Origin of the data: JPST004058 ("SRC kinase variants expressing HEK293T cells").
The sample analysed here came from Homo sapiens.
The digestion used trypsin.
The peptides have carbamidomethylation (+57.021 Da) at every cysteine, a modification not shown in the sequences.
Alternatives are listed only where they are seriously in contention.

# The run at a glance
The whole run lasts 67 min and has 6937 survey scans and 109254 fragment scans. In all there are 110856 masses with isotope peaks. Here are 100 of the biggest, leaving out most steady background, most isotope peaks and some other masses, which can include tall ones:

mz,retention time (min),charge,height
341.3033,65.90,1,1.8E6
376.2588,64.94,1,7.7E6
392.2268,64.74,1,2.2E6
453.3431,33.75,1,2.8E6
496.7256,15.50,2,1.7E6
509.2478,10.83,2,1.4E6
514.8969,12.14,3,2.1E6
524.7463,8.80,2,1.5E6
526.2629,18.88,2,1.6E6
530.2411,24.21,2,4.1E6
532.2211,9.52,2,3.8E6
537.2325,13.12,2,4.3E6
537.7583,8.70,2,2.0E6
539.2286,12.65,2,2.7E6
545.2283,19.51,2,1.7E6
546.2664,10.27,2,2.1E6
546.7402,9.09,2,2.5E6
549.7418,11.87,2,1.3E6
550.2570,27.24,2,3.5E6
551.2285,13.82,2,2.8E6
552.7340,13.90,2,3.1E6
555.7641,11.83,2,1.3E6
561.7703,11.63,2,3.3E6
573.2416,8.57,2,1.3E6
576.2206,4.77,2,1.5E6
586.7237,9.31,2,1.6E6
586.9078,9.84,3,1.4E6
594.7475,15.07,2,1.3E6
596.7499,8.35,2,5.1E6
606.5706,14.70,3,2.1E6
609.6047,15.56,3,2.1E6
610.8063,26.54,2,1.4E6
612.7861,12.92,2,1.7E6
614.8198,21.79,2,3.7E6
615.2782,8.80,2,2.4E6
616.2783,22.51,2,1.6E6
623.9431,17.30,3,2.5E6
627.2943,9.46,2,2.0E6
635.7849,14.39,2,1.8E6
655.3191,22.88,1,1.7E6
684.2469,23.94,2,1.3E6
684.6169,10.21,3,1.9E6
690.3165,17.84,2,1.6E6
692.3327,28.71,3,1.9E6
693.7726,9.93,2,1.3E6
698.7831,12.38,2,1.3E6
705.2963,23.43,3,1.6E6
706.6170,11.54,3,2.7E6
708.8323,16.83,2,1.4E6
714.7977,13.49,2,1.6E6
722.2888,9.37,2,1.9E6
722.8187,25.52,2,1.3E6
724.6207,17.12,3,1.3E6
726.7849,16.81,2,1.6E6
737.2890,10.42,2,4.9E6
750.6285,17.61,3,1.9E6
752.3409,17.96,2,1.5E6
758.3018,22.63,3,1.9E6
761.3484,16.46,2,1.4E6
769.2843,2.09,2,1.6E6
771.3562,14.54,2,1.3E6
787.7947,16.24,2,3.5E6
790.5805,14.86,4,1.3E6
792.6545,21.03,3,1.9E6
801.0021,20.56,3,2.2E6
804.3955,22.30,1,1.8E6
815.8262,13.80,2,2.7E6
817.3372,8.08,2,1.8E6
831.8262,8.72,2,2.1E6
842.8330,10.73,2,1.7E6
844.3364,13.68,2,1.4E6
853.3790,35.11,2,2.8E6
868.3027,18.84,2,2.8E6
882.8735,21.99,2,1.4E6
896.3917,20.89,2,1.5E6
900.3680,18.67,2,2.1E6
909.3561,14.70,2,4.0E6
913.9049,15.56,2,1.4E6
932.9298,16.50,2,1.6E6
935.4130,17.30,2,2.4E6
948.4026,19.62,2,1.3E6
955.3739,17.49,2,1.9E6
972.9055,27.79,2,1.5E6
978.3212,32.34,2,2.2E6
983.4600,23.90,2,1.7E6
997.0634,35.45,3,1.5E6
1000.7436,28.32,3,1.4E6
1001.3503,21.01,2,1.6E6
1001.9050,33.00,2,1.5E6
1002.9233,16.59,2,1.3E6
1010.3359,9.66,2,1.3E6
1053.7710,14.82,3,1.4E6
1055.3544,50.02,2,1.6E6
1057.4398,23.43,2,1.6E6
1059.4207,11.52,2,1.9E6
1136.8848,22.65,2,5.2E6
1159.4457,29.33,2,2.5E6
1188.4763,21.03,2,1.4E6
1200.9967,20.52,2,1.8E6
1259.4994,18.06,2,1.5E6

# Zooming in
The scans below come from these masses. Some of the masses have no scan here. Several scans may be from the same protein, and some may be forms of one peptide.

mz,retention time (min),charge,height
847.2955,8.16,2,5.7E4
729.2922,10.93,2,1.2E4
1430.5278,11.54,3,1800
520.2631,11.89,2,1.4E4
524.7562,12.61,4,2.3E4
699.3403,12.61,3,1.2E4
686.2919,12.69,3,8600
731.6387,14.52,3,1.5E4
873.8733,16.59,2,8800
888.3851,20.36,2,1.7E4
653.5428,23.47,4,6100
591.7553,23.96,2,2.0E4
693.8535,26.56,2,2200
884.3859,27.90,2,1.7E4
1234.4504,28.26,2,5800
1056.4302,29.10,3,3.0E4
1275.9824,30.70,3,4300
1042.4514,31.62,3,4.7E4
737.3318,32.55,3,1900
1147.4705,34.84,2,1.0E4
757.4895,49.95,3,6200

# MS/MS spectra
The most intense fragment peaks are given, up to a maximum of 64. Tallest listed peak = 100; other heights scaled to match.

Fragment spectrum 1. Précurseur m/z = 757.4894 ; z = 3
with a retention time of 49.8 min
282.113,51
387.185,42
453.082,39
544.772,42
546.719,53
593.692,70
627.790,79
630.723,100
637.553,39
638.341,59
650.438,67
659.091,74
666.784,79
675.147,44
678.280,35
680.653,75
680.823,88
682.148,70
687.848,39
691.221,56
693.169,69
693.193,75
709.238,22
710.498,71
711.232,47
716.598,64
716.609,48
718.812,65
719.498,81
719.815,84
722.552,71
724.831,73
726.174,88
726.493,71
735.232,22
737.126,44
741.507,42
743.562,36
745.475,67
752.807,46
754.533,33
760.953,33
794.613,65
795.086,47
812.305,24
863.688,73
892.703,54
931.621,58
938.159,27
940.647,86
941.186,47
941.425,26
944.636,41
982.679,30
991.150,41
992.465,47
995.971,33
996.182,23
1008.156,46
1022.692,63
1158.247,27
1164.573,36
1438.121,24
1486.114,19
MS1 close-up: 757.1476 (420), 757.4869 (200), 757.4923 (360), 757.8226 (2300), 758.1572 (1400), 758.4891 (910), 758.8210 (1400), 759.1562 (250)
Ions assigned: none
Candidate peptides: not identified

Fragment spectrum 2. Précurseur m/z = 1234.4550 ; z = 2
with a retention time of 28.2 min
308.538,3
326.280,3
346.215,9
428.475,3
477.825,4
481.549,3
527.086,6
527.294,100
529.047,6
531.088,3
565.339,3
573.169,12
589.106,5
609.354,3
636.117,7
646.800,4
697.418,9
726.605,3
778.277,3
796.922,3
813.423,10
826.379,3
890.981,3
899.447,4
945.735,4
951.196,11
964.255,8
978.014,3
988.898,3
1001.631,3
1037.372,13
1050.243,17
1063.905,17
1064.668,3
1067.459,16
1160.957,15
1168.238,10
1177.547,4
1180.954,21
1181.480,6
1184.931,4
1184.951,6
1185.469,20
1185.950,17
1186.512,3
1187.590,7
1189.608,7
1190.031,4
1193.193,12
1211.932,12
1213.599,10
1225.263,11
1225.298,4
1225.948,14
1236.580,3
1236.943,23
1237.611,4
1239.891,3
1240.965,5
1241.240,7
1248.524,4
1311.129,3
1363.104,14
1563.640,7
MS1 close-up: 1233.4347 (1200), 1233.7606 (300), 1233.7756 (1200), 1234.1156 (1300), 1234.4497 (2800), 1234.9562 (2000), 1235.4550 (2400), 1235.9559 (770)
Ions assigned: y5 = 527.294; y9 = 899.447; y11 = 1181.480; precursor-H3PO4(2+) = 1185.469; precursor-NH3(2+) = 1225.948
Candidate peptides:
#1 S(ph)NCLGTDEDSQDS(ph)SDGIPSAPR - 0.35
#2 S(ph)NCLGTDEDSQDSS(ph)DGIPSAPR - 0.10
#3 SNCLGTDEDS(ph)QDS(ph)SDGIPSAPR - 0.05

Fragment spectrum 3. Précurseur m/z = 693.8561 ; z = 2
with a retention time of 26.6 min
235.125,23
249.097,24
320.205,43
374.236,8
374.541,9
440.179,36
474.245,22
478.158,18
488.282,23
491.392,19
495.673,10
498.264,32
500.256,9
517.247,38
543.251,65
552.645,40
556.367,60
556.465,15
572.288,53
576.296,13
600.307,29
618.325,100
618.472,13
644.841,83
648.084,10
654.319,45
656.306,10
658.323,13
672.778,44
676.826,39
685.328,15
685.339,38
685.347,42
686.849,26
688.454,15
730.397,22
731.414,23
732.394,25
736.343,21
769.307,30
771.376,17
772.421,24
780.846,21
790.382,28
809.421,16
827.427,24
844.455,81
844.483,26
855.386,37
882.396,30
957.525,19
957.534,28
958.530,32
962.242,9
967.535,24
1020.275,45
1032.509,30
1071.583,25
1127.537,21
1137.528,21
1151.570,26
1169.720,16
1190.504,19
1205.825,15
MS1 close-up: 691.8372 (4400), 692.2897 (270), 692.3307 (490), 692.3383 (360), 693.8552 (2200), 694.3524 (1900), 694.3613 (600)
Ions assigned: y3 = 374.236; y4 = 488.282; y6 = 730.397; y7 = 844.455; y8 = 957.534; y9 = 1071.583; b5 = 543.251; y5-NH3 = 600.307; y7-NH3 = 827.427; b8-NH3 = 882.396; precursor-NH3(2+) = 685.339; y8+i = 958.530
Candidate peptides:
#1 SNNNLNLENNIK - 0.99

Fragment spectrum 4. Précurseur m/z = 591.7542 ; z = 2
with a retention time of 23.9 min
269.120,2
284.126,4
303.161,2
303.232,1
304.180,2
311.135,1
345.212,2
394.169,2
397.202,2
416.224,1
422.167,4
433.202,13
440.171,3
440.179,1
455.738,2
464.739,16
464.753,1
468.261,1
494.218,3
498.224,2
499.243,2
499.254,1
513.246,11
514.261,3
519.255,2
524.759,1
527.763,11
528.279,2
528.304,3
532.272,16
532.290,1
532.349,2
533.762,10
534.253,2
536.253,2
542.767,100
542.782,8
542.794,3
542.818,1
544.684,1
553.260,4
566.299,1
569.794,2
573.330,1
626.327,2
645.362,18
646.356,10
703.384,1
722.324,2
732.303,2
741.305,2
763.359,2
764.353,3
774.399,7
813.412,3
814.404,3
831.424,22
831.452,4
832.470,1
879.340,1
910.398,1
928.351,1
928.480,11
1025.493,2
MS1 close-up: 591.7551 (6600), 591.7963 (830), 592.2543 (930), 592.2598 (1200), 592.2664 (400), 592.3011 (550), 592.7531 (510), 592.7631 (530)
Ions assigned: y3 = 433.202; y4 = 532.272; y5 = 645.362; y6 = 774.399; y7 = 831.424; y8 = 928.480; y8(2+) = 464.739; b8 = 879.340; y4-H2O = 514.261; y7-H2O = 813.412; y7-NH3 = 814.404; y8-H2O(2+) = 455.738; y9-H3PO4(2+) = 499.254; b4-H3PO4 = 311.135; b5-H3PO4 = 440.179; b6-H3PO4 = 553.260; b7-H2O = 732.303; b9-H3PO4 = 910.398; precursor-H3PO4(2+) = 542.767; int. PGE = 284.126
Candidate peptides:
#1 SS(ph)PGEIVEER - 0.90
#2 S(ph)SPGEIVEER - 0.05

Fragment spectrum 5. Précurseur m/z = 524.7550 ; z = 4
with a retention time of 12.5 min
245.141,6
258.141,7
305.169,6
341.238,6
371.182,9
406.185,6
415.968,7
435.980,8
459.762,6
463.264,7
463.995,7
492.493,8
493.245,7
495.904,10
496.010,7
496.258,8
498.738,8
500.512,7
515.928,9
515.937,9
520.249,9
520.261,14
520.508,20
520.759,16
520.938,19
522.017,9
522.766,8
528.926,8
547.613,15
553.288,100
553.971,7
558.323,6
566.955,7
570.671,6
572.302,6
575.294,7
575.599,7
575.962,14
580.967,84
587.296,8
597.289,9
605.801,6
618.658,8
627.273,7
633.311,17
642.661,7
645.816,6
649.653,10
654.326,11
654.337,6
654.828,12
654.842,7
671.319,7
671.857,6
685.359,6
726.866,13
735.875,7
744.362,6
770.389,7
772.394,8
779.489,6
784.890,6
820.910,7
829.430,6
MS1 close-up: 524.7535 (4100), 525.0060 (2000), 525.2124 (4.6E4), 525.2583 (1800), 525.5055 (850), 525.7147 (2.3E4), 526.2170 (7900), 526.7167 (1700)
Ions assigned: y6(2+) = 371.182; y10(2+) = 605.801; y11(2+) = 654.326; y13(3+) = 520.938; y14(2+) = 829.430; y14(3+) = 553.288; y16(4+) = 492.493; b12(2+) = 726.866; y5-NH3 = 627.273; y10-NH3(2+) = 597.289; y11-NH3(2+) = 645.816; y13-NH3(2+) = 772.394; y14-NH3(2+) = 820.910; b8-H2O(2+) = 498.738; precursor-H2O(4+) = 520.249; y11(2+)+i = 654.828
Candidate peptides:
#1 EKT(ph)PPRPQGQRPEPENR - 0.90

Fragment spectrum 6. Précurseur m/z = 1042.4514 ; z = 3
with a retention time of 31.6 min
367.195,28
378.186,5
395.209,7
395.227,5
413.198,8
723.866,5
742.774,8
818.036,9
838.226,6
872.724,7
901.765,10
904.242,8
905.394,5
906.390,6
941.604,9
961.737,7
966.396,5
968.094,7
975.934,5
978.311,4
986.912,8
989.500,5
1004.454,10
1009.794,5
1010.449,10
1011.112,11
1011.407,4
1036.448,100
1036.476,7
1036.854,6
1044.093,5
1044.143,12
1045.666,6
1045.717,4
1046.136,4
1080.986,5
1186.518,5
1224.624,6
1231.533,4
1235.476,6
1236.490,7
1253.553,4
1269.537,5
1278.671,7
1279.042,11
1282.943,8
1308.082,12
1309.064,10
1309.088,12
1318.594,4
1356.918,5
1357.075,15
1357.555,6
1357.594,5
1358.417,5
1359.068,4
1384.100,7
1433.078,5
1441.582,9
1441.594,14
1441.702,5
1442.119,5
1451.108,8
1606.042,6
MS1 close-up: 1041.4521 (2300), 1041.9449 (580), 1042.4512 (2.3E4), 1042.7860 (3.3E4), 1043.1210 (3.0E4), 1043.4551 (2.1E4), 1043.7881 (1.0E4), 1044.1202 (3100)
Ions assigned: y9 = 989.500; y11 = 1253.553; y24(2+) = 1357.075; b4 = 413.198; b25(2+) = 1384.100; b26(2+) = 1441.594; y24-H3PO4(2+) = 1308.082; y25-H3PO4(2+) = 1357.594; b23-NH3(2+) = 1269.537; b26-NH3(2+) = 1433.078; precursor-H3PO4(3+) = 1009.794; precursor-H2O(3+) = 1036.448
Candidate peptides:
#1 EPSVPASCAVSATYERS(ph)PS(ph)PAHLPDDPK - 0.35
#2 EPSVPAS(ph)CAVSATYERSPS(ph)PAHLPDDPK - 0.10
#3 EPSVPASCAVS(ph)ATYERSPS(ph)PAHLPDDPK - 0.05

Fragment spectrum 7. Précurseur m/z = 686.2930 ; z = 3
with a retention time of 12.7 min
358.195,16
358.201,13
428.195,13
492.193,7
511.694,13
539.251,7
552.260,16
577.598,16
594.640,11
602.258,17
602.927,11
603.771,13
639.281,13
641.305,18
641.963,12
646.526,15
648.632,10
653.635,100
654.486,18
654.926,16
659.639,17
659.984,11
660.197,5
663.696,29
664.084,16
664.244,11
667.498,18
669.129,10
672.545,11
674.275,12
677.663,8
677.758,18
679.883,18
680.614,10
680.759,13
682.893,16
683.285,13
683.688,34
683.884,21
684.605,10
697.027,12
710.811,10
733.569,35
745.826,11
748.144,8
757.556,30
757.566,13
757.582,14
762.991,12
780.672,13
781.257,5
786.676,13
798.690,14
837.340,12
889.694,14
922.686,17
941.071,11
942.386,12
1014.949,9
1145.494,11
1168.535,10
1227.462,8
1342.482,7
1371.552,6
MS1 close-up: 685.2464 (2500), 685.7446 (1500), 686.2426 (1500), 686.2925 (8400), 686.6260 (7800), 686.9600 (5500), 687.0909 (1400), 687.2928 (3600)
Ions assigned: y6(2+) = 358.195; y10(2+) = 602.258; b9(2+) = 492.193; b11 = 1227.462; b12 = 1342.482; precursor-H3PO4(3+) = 653.635; precursor-NH3(3+) = 680.614
Candidate peptides:
#1 AS(ph)VRGSSEEDEDARTPDR - 0.25
#2 ASVRGS(ph)SEEDEDARTPDR - 0.20
#3 ASVRGSS(ph)EEDEDARTPDR - 0.10

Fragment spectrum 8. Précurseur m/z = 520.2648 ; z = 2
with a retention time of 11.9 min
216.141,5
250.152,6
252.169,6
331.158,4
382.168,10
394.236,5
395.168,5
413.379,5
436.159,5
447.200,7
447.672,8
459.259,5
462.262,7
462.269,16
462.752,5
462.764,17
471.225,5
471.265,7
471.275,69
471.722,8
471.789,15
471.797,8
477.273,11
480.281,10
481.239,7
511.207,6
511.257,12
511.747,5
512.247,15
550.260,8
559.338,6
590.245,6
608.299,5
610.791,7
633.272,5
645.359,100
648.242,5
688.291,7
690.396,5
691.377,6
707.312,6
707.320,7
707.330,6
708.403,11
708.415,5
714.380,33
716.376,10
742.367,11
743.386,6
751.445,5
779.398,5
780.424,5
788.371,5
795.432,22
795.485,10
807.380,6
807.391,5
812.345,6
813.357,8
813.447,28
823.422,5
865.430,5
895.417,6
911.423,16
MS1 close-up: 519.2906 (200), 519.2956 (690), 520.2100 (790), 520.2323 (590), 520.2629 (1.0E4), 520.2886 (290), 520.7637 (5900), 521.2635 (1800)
Ions assigned: y5 = 477.273; y7 = 645.359; y8 = 812.345; y9 = 911.423; b3 = 395.168; b7 = 707.312; y5-H2O = 459.259; y8-H3PO4 = 714.380; y9-H3PO4 = 813.447; b6-NH3 = 633.272; b8-H3PO4 = 708.403; b8-H2O = 788.371; b9-H3PO4 = 795.432; precursor-H3PO4(2+) = 471.275; precursor-H2O(2+) = 511.257; precursor-NH3(2+) = 511.747
Candidate peptides:
#1 KVS(ph)PASGVSK - 0.99

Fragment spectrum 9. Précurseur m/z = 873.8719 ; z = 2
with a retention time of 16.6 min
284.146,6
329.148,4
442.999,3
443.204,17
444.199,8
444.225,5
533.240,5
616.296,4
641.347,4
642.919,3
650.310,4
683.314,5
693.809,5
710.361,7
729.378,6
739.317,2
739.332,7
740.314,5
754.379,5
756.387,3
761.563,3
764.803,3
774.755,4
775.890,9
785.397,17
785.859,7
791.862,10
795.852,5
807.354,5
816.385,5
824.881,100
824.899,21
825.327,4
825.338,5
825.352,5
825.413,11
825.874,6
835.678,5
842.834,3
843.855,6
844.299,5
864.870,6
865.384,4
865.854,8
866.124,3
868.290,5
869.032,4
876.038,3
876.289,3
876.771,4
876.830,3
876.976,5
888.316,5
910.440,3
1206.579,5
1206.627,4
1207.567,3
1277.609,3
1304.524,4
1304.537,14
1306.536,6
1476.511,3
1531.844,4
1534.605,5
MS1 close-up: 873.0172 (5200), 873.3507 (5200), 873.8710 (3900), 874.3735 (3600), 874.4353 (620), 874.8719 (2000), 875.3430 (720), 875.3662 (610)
Ions assigned: y6 = 739.332; y11 = 1304.537; b4 = 443.204; b7 = 754.379; y6-H3PO4 = 641.347; y7-H2O = 888.316; y11-H3PO4 = 1206.579; b9-H3PO4 = 910.440; precursor-H3PO4(2+) = 824.881; precursor-H2O(2+) = 864.870
Candidate peptides:
#1 RGNDPLTSS(ph)PGRS(ph)SR - 0.25
#2 RGNDPLTSS(ph)PGRSS(ph)R - 0.20
#3 RGNDPLTS(ph)SPGRS(ph)SR - 0.05
#4 RGNDPLTS(ph)SPGRSS(ph)R - 0.05

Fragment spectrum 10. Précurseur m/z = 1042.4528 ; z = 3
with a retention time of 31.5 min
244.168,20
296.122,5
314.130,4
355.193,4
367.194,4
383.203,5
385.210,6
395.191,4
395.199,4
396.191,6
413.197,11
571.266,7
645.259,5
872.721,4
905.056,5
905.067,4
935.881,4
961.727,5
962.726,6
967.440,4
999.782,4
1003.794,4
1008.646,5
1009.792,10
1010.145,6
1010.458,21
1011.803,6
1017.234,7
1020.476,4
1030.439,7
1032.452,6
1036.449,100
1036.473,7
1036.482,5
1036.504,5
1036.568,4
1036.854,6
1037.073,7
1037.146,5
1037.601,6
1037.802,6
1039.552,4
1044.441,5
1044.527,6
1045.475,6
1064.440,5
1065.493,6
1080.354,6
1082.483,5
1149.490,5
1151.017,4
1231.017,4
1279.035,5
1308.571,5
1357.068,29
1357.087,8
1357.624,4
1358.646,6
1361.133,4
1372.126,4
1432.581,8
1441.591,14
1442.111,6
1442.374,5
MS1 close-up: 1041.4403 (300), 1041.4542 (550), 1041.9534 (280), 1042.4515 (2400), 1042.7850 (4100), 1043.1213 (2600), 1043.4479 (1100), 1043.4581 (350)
Ions assigned: y2 = 244.168; y5 = 571.266; y18(2+) = 1064.440; y20(2+) = 1149.490; y23(2+) = 1308.571; y24(2+) = 1357.068; b3 = 314.130; b4 = 413.197; b26(2+) = 1441.591; y25-H3PO4(2+) = 1357.624; b3-H2O = 296.122; b4-H2O = 395.191; b26-H2O(2+) = 1432.581; a4 = 385.210; precursor-H3PO4(3+) = 1009.792; precursor-H2O(3+) = 1036.449
Candidate peptides:
#1 EPSVPASCAVSATYERS(ph)PS(ph)PAHLPDDPK - 0.45
#2 EPSVPASCAVS(ph)ATYERS(ph)PSPAHLPDDPK - 0.10
#3 EPSVPASCAVS(ph)ATYERSPS(ph)PAHLPDDPK - 0.10

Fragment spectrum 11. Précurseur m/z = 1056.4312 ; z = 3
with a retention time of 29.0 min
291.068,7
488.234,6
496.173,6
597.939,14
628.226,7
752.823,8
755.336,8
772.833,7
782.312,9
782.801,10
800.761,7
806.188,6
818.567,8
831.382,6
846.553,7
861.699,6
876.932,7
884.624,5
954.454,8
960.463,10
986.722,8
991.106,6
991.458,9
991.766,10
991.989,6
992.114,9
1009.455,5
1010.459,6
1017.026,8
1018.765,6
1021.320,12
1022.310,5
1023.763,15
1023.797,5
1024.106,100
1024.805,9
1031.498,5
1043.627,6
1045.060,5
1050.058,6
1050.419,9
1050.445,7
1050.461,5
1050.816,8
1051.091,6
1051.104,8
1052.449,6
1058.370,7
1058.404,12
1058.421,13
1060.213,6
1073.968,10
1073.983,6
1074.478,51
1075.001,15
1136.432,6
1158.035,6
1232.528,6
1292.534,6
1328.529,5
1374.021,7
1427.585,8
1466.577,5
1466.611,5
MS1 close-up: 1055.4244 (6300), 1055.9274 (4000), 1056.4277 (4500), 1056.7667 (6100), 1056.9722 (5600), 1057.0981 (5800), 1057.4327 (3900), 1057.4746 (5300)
Ions assigned: none
Candidate peptides: unknown

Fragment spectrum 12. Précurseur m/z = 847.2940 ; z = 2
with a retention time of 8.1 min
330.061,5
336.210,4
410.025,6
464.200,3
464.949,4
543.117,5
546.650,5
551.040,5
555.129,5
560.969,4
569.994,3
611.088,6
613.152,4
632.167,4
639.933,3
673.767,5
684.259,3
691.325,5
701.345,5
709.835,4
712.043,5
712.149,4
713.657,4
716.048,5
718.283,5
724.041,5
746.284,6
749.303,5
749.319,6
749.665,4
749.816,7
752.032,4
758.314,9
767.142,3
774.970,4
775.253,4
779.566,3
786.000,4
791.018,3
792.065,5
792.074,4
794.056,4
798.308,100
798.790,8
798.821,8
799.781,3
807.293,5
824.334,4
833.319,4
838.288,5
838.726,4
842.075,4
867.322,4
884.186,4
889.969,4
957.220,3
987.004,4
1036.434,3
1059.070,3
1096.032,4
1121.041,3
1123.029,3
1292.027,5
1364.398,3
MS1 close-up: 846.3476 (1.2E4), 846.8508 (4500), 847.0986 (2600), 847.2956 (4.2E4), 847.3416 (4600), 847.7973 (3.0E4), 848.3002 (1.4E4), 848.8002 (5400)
Ions assigned: y4 = 464.200; y7-H3PO4 = 749.303; precursor-H3PO4(2+) = 798.308; precursor-H2O(2+) = 838.288
Candidate peptides:
#1 RKS(ph)LS(ph)DSES(ph)DDSK - 0.10
#2 RKS(ph)LS(ph)DS(ph)ESDDSK - 0.10
#3 RKS(ph)LS(ph)DSESDDS(ph)K - 0.05

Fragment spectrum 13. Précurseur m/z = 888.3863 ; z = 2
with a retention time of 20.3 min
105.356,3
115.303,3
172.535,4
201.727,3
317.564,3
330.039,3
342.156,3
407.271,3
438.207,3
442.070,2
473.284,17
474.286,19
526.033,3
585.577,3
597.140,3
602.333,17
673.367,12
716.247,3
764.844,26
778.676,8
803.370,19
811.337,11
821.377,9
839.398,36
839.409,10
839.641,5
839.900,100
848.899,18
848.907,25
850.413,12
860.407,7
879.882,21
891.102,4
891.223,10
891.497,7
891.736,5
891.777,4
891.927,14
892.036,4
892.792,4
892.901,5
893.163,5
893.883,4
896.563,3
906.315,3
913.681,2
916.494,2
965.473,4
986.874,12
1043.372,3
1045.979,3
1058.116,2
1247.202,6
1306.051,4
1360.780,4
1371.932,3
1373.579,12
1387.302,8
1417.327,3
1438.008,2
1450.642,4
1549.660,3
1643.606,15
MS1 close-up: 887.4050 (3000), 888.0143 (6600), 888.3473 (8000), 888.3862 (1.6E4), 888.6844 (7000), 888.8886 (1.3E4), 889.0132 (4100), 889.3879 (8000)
Ions assigned: y4 = 473.284; y5 = 602.333; y6 = 673.367; y8 = 965.473; precursor-H3PO4(2+) = 839.398; precursor-NH3(2+) = 879.882
Candidate peptides:
#1 TQRS(ph)EEYEAEGQLR - 0.60
#2 T(ph)QRSEEYEAEGQLR - 0.30

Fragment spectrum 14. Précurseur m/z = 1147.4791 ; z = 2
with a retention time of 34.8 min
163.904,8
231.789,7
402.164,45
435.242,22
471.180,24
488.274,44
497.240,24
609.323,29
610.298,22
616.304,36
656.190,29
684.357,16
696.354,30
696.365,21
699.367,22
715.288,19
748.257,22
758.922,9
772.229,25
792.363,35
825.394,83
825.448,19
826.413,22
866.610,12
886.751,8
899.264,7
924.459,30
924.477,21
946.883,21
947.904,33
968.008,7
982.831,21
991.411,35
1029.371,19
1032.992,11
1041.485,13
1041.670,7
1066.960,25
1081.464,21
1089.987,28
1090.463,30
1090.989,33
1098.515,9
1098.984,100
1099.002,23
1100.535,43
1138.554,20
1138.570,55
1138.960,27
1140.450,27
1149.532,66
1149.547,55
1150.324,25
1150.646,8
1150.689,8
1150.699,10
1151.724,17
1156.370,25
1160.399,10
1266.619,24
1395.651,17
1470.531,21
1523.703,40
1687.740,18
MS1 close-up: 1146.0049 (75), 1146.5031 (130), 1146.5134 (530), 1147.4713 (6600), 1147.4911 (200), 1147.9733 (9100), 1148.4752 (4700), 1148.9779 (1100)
Ions assigned: y5 = 609.323; y6 = 696.354; y7 = 825.394; y8 = 924.459; y10 = 1138.570; y11 = 1266.619; y12 = 1395.651; y13 = 1523.703; y16(2+) = 946.883; b4 = 402.164; b6 = 656.190; b8 = 899.264; b10 = 1156.370; b5-H3PO4 = 471.180; precursor-NH3(2+) = 1138.960
Candidate peptides:
#1 GQESS(ph)SDQEQVDVESIDFSK - 0.60
#2 GQESSS(ph)DQEQVDVESIDFSK - 0.25
#3 GQES(ph)SSDQEQVDVESIDFSK - 0.15

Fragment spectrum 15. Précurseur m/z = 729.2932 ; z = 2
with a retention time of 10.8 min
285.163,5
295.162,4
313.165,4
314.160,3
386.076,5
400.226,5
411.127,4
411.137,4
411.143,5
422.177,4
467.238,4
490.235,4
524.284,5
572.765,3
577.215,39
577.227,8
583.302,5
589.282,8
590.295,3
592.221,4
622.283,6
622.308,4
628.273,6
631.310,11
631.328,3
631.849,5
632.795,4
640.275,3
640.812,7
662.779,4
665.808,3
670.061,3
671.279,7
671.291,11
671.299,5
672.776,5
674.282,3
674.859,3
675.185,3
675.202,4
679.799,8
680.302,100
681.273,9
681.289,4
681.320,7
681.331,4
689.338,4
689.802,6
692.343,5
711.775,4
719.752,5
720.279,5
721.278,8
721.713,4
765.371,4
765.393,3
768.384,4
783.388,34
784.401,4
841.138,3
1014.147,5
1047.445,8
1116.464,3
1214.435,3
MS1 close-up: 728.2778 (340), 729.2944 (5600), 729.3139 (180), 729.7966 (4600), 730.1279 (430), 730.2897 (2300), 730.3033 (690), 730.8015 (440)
Ions assigned: y5 = 589.282; y7 = 783.388; y9 = 1047.445; y10 = 1214.435; b3 = 411.137; b5 = 675.185; y7-H2O = 765.371; y10-H3PO4 = 1116.464; b3-H3PO4 = 313.165; b5-H3PO4 = 577.215; precursor-H3PO4(2+) = 680.302; precursor-H2O(2+) = 720.279
Candidate peptides:
#1 RSS(ph)PS(ph)PPPSEEK - 0.85

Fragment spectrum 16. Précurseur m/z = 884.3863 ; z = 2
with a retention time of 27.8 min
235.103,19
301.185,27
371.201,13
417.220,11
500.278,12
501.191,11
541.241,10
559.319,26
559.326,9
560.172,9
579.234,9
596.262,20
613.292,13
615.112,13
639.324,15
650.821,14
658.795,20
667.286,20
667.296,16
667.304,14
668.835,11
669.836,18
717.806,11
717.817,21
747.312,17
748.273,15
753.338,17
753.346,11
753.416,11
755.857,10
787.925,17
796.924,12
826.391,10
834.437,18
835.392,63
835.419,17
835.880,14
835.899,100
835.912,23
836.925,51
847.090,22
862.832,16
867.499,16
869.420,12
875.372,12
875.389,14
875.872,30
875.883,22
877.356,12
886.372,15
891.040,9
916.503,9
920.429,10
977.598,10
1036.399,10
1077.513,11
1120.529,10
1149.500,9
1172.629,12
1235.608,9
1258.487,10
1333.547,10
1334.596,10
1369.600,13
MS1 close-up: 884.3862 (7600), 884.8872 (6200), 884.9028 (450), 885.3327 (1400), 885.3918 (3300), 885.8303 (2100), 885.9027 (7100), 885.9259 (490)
Ions assigned: y3 = 301.185; y9 = 1036.399; y10 = 1149.500; y12(2+) = 667.296; y13(2+) = 717.817; y14(2+) = 753.338; b8 = 869.420; y6-H3PO4 = 613.292; y12-H3PO4 = 1235.608; y13-H3PO4(2+) = 668.835; b13-H3PO4 = 1369.600; a2 = 235.103; precursor-H3PO4(2+) = 835.392; precursor-H2O(2+) = 875.372; precursor-NH3(2+) = 875.872; precursor-H3PO4(2+)+i = 835.899
Candidate peptides:
#1 DFATPSLHTSDQS(ph)PGK - 0.80
#2 DFATPSLHTS(ph)DQSPGK - 0.15

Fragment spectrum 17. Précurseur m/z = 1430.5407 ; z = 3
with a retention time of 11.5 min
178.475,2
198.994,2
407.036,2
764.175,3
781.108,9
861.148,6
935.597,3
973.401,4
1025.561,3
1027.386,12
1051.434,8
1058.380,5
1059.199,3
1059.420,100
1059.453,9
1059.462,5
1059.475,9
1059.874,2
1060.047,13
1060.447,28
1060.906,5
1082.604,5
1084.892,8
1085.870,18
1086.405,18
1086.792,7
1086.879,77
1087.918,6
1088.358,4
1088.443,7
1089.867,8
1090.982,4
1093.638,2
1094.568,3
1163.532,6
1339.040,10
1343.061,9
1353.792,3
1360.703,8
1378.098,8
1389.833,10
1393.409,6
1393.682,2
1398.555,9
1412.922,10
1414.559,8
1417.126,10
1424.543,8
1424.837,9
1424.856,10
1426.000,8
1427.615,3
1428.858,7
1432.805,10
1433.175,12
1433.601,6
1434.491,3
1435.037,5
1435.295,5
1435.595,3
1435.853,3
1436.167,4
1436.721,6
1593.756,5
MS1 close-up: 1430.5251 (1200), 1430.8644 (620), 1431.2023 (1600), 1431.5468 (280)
Ions assigned: none
Candidate peptides: unknown

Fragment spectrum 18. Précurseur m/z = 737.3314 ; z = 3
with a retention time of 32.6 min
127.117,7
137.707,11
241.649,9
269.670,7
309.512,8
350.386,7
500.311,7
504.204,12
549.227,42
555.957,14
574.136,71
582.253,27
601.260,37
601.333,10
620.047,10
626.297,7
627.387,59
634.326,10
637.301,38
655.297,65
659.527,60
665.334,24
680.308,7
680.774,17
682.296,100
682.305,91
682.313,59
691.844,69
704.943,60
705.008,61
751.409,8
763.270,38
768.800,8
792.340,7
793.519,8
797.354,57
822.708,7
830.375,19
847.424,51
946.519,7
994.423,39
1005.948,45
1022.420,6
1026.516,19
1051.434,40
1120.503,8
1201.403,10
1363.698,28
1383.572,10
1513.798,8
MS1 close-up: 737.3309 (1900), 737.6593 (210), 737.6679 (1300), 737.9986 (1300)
Ions assigned: y5 = 601.333; y8 = 994.423; y9 = 1051.434; y12(2+) = 682.296; y14(2+) = 797.354; b5 = 504.204; b13 = 1383.572; b8-NH3 = 830.375
Candidate peptides:
#1 NSSQSLMVPQSGS(ph)PEPESIR - 0.70
#2 NSSQSLMVPQSGSPEPES(ph)IR - 0.20

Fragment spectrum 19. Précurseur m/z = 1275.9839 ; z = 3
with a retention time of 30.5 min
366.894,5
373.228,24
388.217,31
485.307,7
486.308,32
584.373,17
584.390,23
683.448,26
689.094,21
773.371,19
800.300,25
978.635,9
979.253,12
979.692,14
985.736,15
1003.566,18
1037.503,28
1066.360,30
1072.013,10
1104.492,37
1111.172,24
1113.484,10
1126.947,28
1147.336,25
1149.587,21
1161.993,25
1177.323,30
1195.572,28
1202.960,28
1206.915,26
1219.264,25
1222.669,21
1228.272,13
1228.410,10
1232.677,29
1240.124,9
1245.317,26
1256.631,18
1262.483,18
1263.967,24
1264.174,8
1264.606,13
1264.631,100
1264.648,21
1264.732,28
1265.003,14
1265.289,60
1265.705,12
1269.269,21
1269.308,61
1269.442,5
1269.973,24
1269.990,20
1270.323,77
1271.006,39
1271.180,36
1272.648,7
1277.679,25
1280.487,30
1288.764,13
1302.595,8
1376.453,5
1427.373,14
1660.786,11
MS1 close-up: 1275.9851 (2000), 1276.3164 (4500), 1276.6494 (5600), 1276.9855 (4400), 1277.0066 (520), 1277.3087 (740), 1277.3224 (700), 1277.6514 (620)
Ions assigned: none
Candidate peptides: none found

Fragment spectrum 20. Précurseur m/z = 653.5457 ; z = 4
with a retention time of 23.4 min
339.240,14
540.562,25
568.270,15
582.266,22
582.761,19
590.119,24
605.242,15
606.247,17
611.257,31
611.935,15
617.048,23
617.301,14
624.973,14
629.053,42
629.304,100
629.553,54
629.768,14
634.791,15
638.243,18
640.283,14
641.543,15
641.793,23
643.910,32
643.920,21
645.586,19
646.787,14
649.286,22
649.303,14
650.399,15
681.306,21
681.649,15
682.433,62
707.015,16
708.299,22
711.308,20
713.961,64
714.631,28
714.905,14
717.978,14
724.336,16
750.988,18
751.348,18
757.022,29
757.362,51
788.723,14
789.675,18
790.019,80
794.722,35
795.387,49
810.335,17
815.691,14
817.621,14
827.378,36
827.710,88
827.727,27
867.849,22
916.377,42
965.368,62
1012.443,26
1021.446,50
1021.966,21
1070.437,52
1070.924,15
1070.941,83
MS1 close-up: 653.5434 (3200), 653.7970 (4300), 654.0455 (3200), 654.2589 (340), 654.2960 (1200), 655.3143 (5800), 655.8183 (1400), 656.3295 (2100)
Ions assigned: y10(2+) = 582.266; y11(2+) = 646.787; y12(2+) = 711.308; y16(2+) = 965.368; y16(3+) = 643.910; y18(2+) = 1070.437; y18(3+) = 713.961; y20(3+) = 789.675; y21(3+) = 827.378; b6 = 682.433; y14-H3PO4(2+) = 810.335; y15-H3PO4(2+) = 867.849; y16-H3PO4(2+) = 916.377; y18-H3PO4(2+) = 1021.446; precursor-H3PO4(4+) = 629.053; precursor-NH3(4+) = 649.286; int. KPL = 339.240; precursor-H3PO4(4+)+i = 629.304; precursor-H3PO4(4+)+2i = 629.553; y21(3+)+i = 827.710; y18(2+)+i = 1070.941
Candidate peptides:
#1 MLVKPLPDS(ph)EEEGHDNQEAHQK - 0.90

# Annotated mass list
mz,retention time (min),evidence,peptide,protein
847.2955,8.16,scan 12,RKS(ph)LS(ph)DSES(ph)DDSK (only a guess),"CBX3, if the peptide is right"
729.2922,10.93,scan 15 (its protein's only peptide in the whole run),RSS(ph)PS(ph)PPPSEEK,SNX11 (rests on one peptide)
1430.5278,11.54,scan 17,unlabelled,-
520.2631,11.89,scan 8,KVS(ph)PASGVSK,TTF2
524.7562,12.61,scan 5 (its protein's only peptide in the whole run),EKT(ph)PPRPQGQRPEPENR,RNF185 (rests on one peptide)
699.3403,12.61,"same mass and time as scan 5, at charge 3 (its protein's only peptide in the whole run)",EKT(ph)PPRPQGQRPEPENR,RNF185 (rests on one peptide)
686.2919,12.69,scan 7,AS(ph)VRGSSEEDEDARTPDR (only a guess),"LEMD2, if the peptide is right"
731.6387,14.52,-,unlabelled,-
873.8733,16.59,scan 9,RGNDPLTSS(ph)PGRS(ph)SR (only a guess),"MCM2, if the peptide is right"
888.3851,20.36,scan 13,TQRS(ph)EEYEAEGQLR (site uncertain),NIN
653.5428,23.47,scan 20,MLVKPLPDS(ph)EEEGHDNQEAHQK,NCOA2
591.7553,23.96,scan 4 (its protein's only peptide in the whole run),SS(ph)PGEIVEER (site uncertain),N4BP2 (rests on one peptide)
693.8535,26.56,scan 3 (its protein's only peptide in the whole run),SNNNLNLENNIK,MTERF1 (rests on one peptide)
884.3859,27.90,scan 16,DFATPSLHTSDQS(ph)PGK (site uncertain),RNF213
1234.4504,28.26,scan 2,S(ph)NCLGTDEDSQDS(ph)SDGIPSAPR (only a guess),"KAT5, if the peptide is right"
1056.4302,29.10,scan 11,unlabelled,-
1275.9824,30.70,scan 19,unlabelled,-
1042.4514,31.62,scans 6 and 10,EPSVPASCAVSATYERS(ph)PS(ph)PAHLPDDPK (only a guess),"LARP4B, if the peptide is right"
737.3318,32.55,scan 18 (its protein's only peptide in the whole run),NSSQSLMVPQSGS(ph)PEPESIR (site uncertain),MPDZ (rests on one peptide)
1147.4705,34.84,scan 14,GQESS(ph)SDQEQVDVESIDFSK (site uncertain),CHAMP1
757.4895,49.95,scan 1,unlabelled,-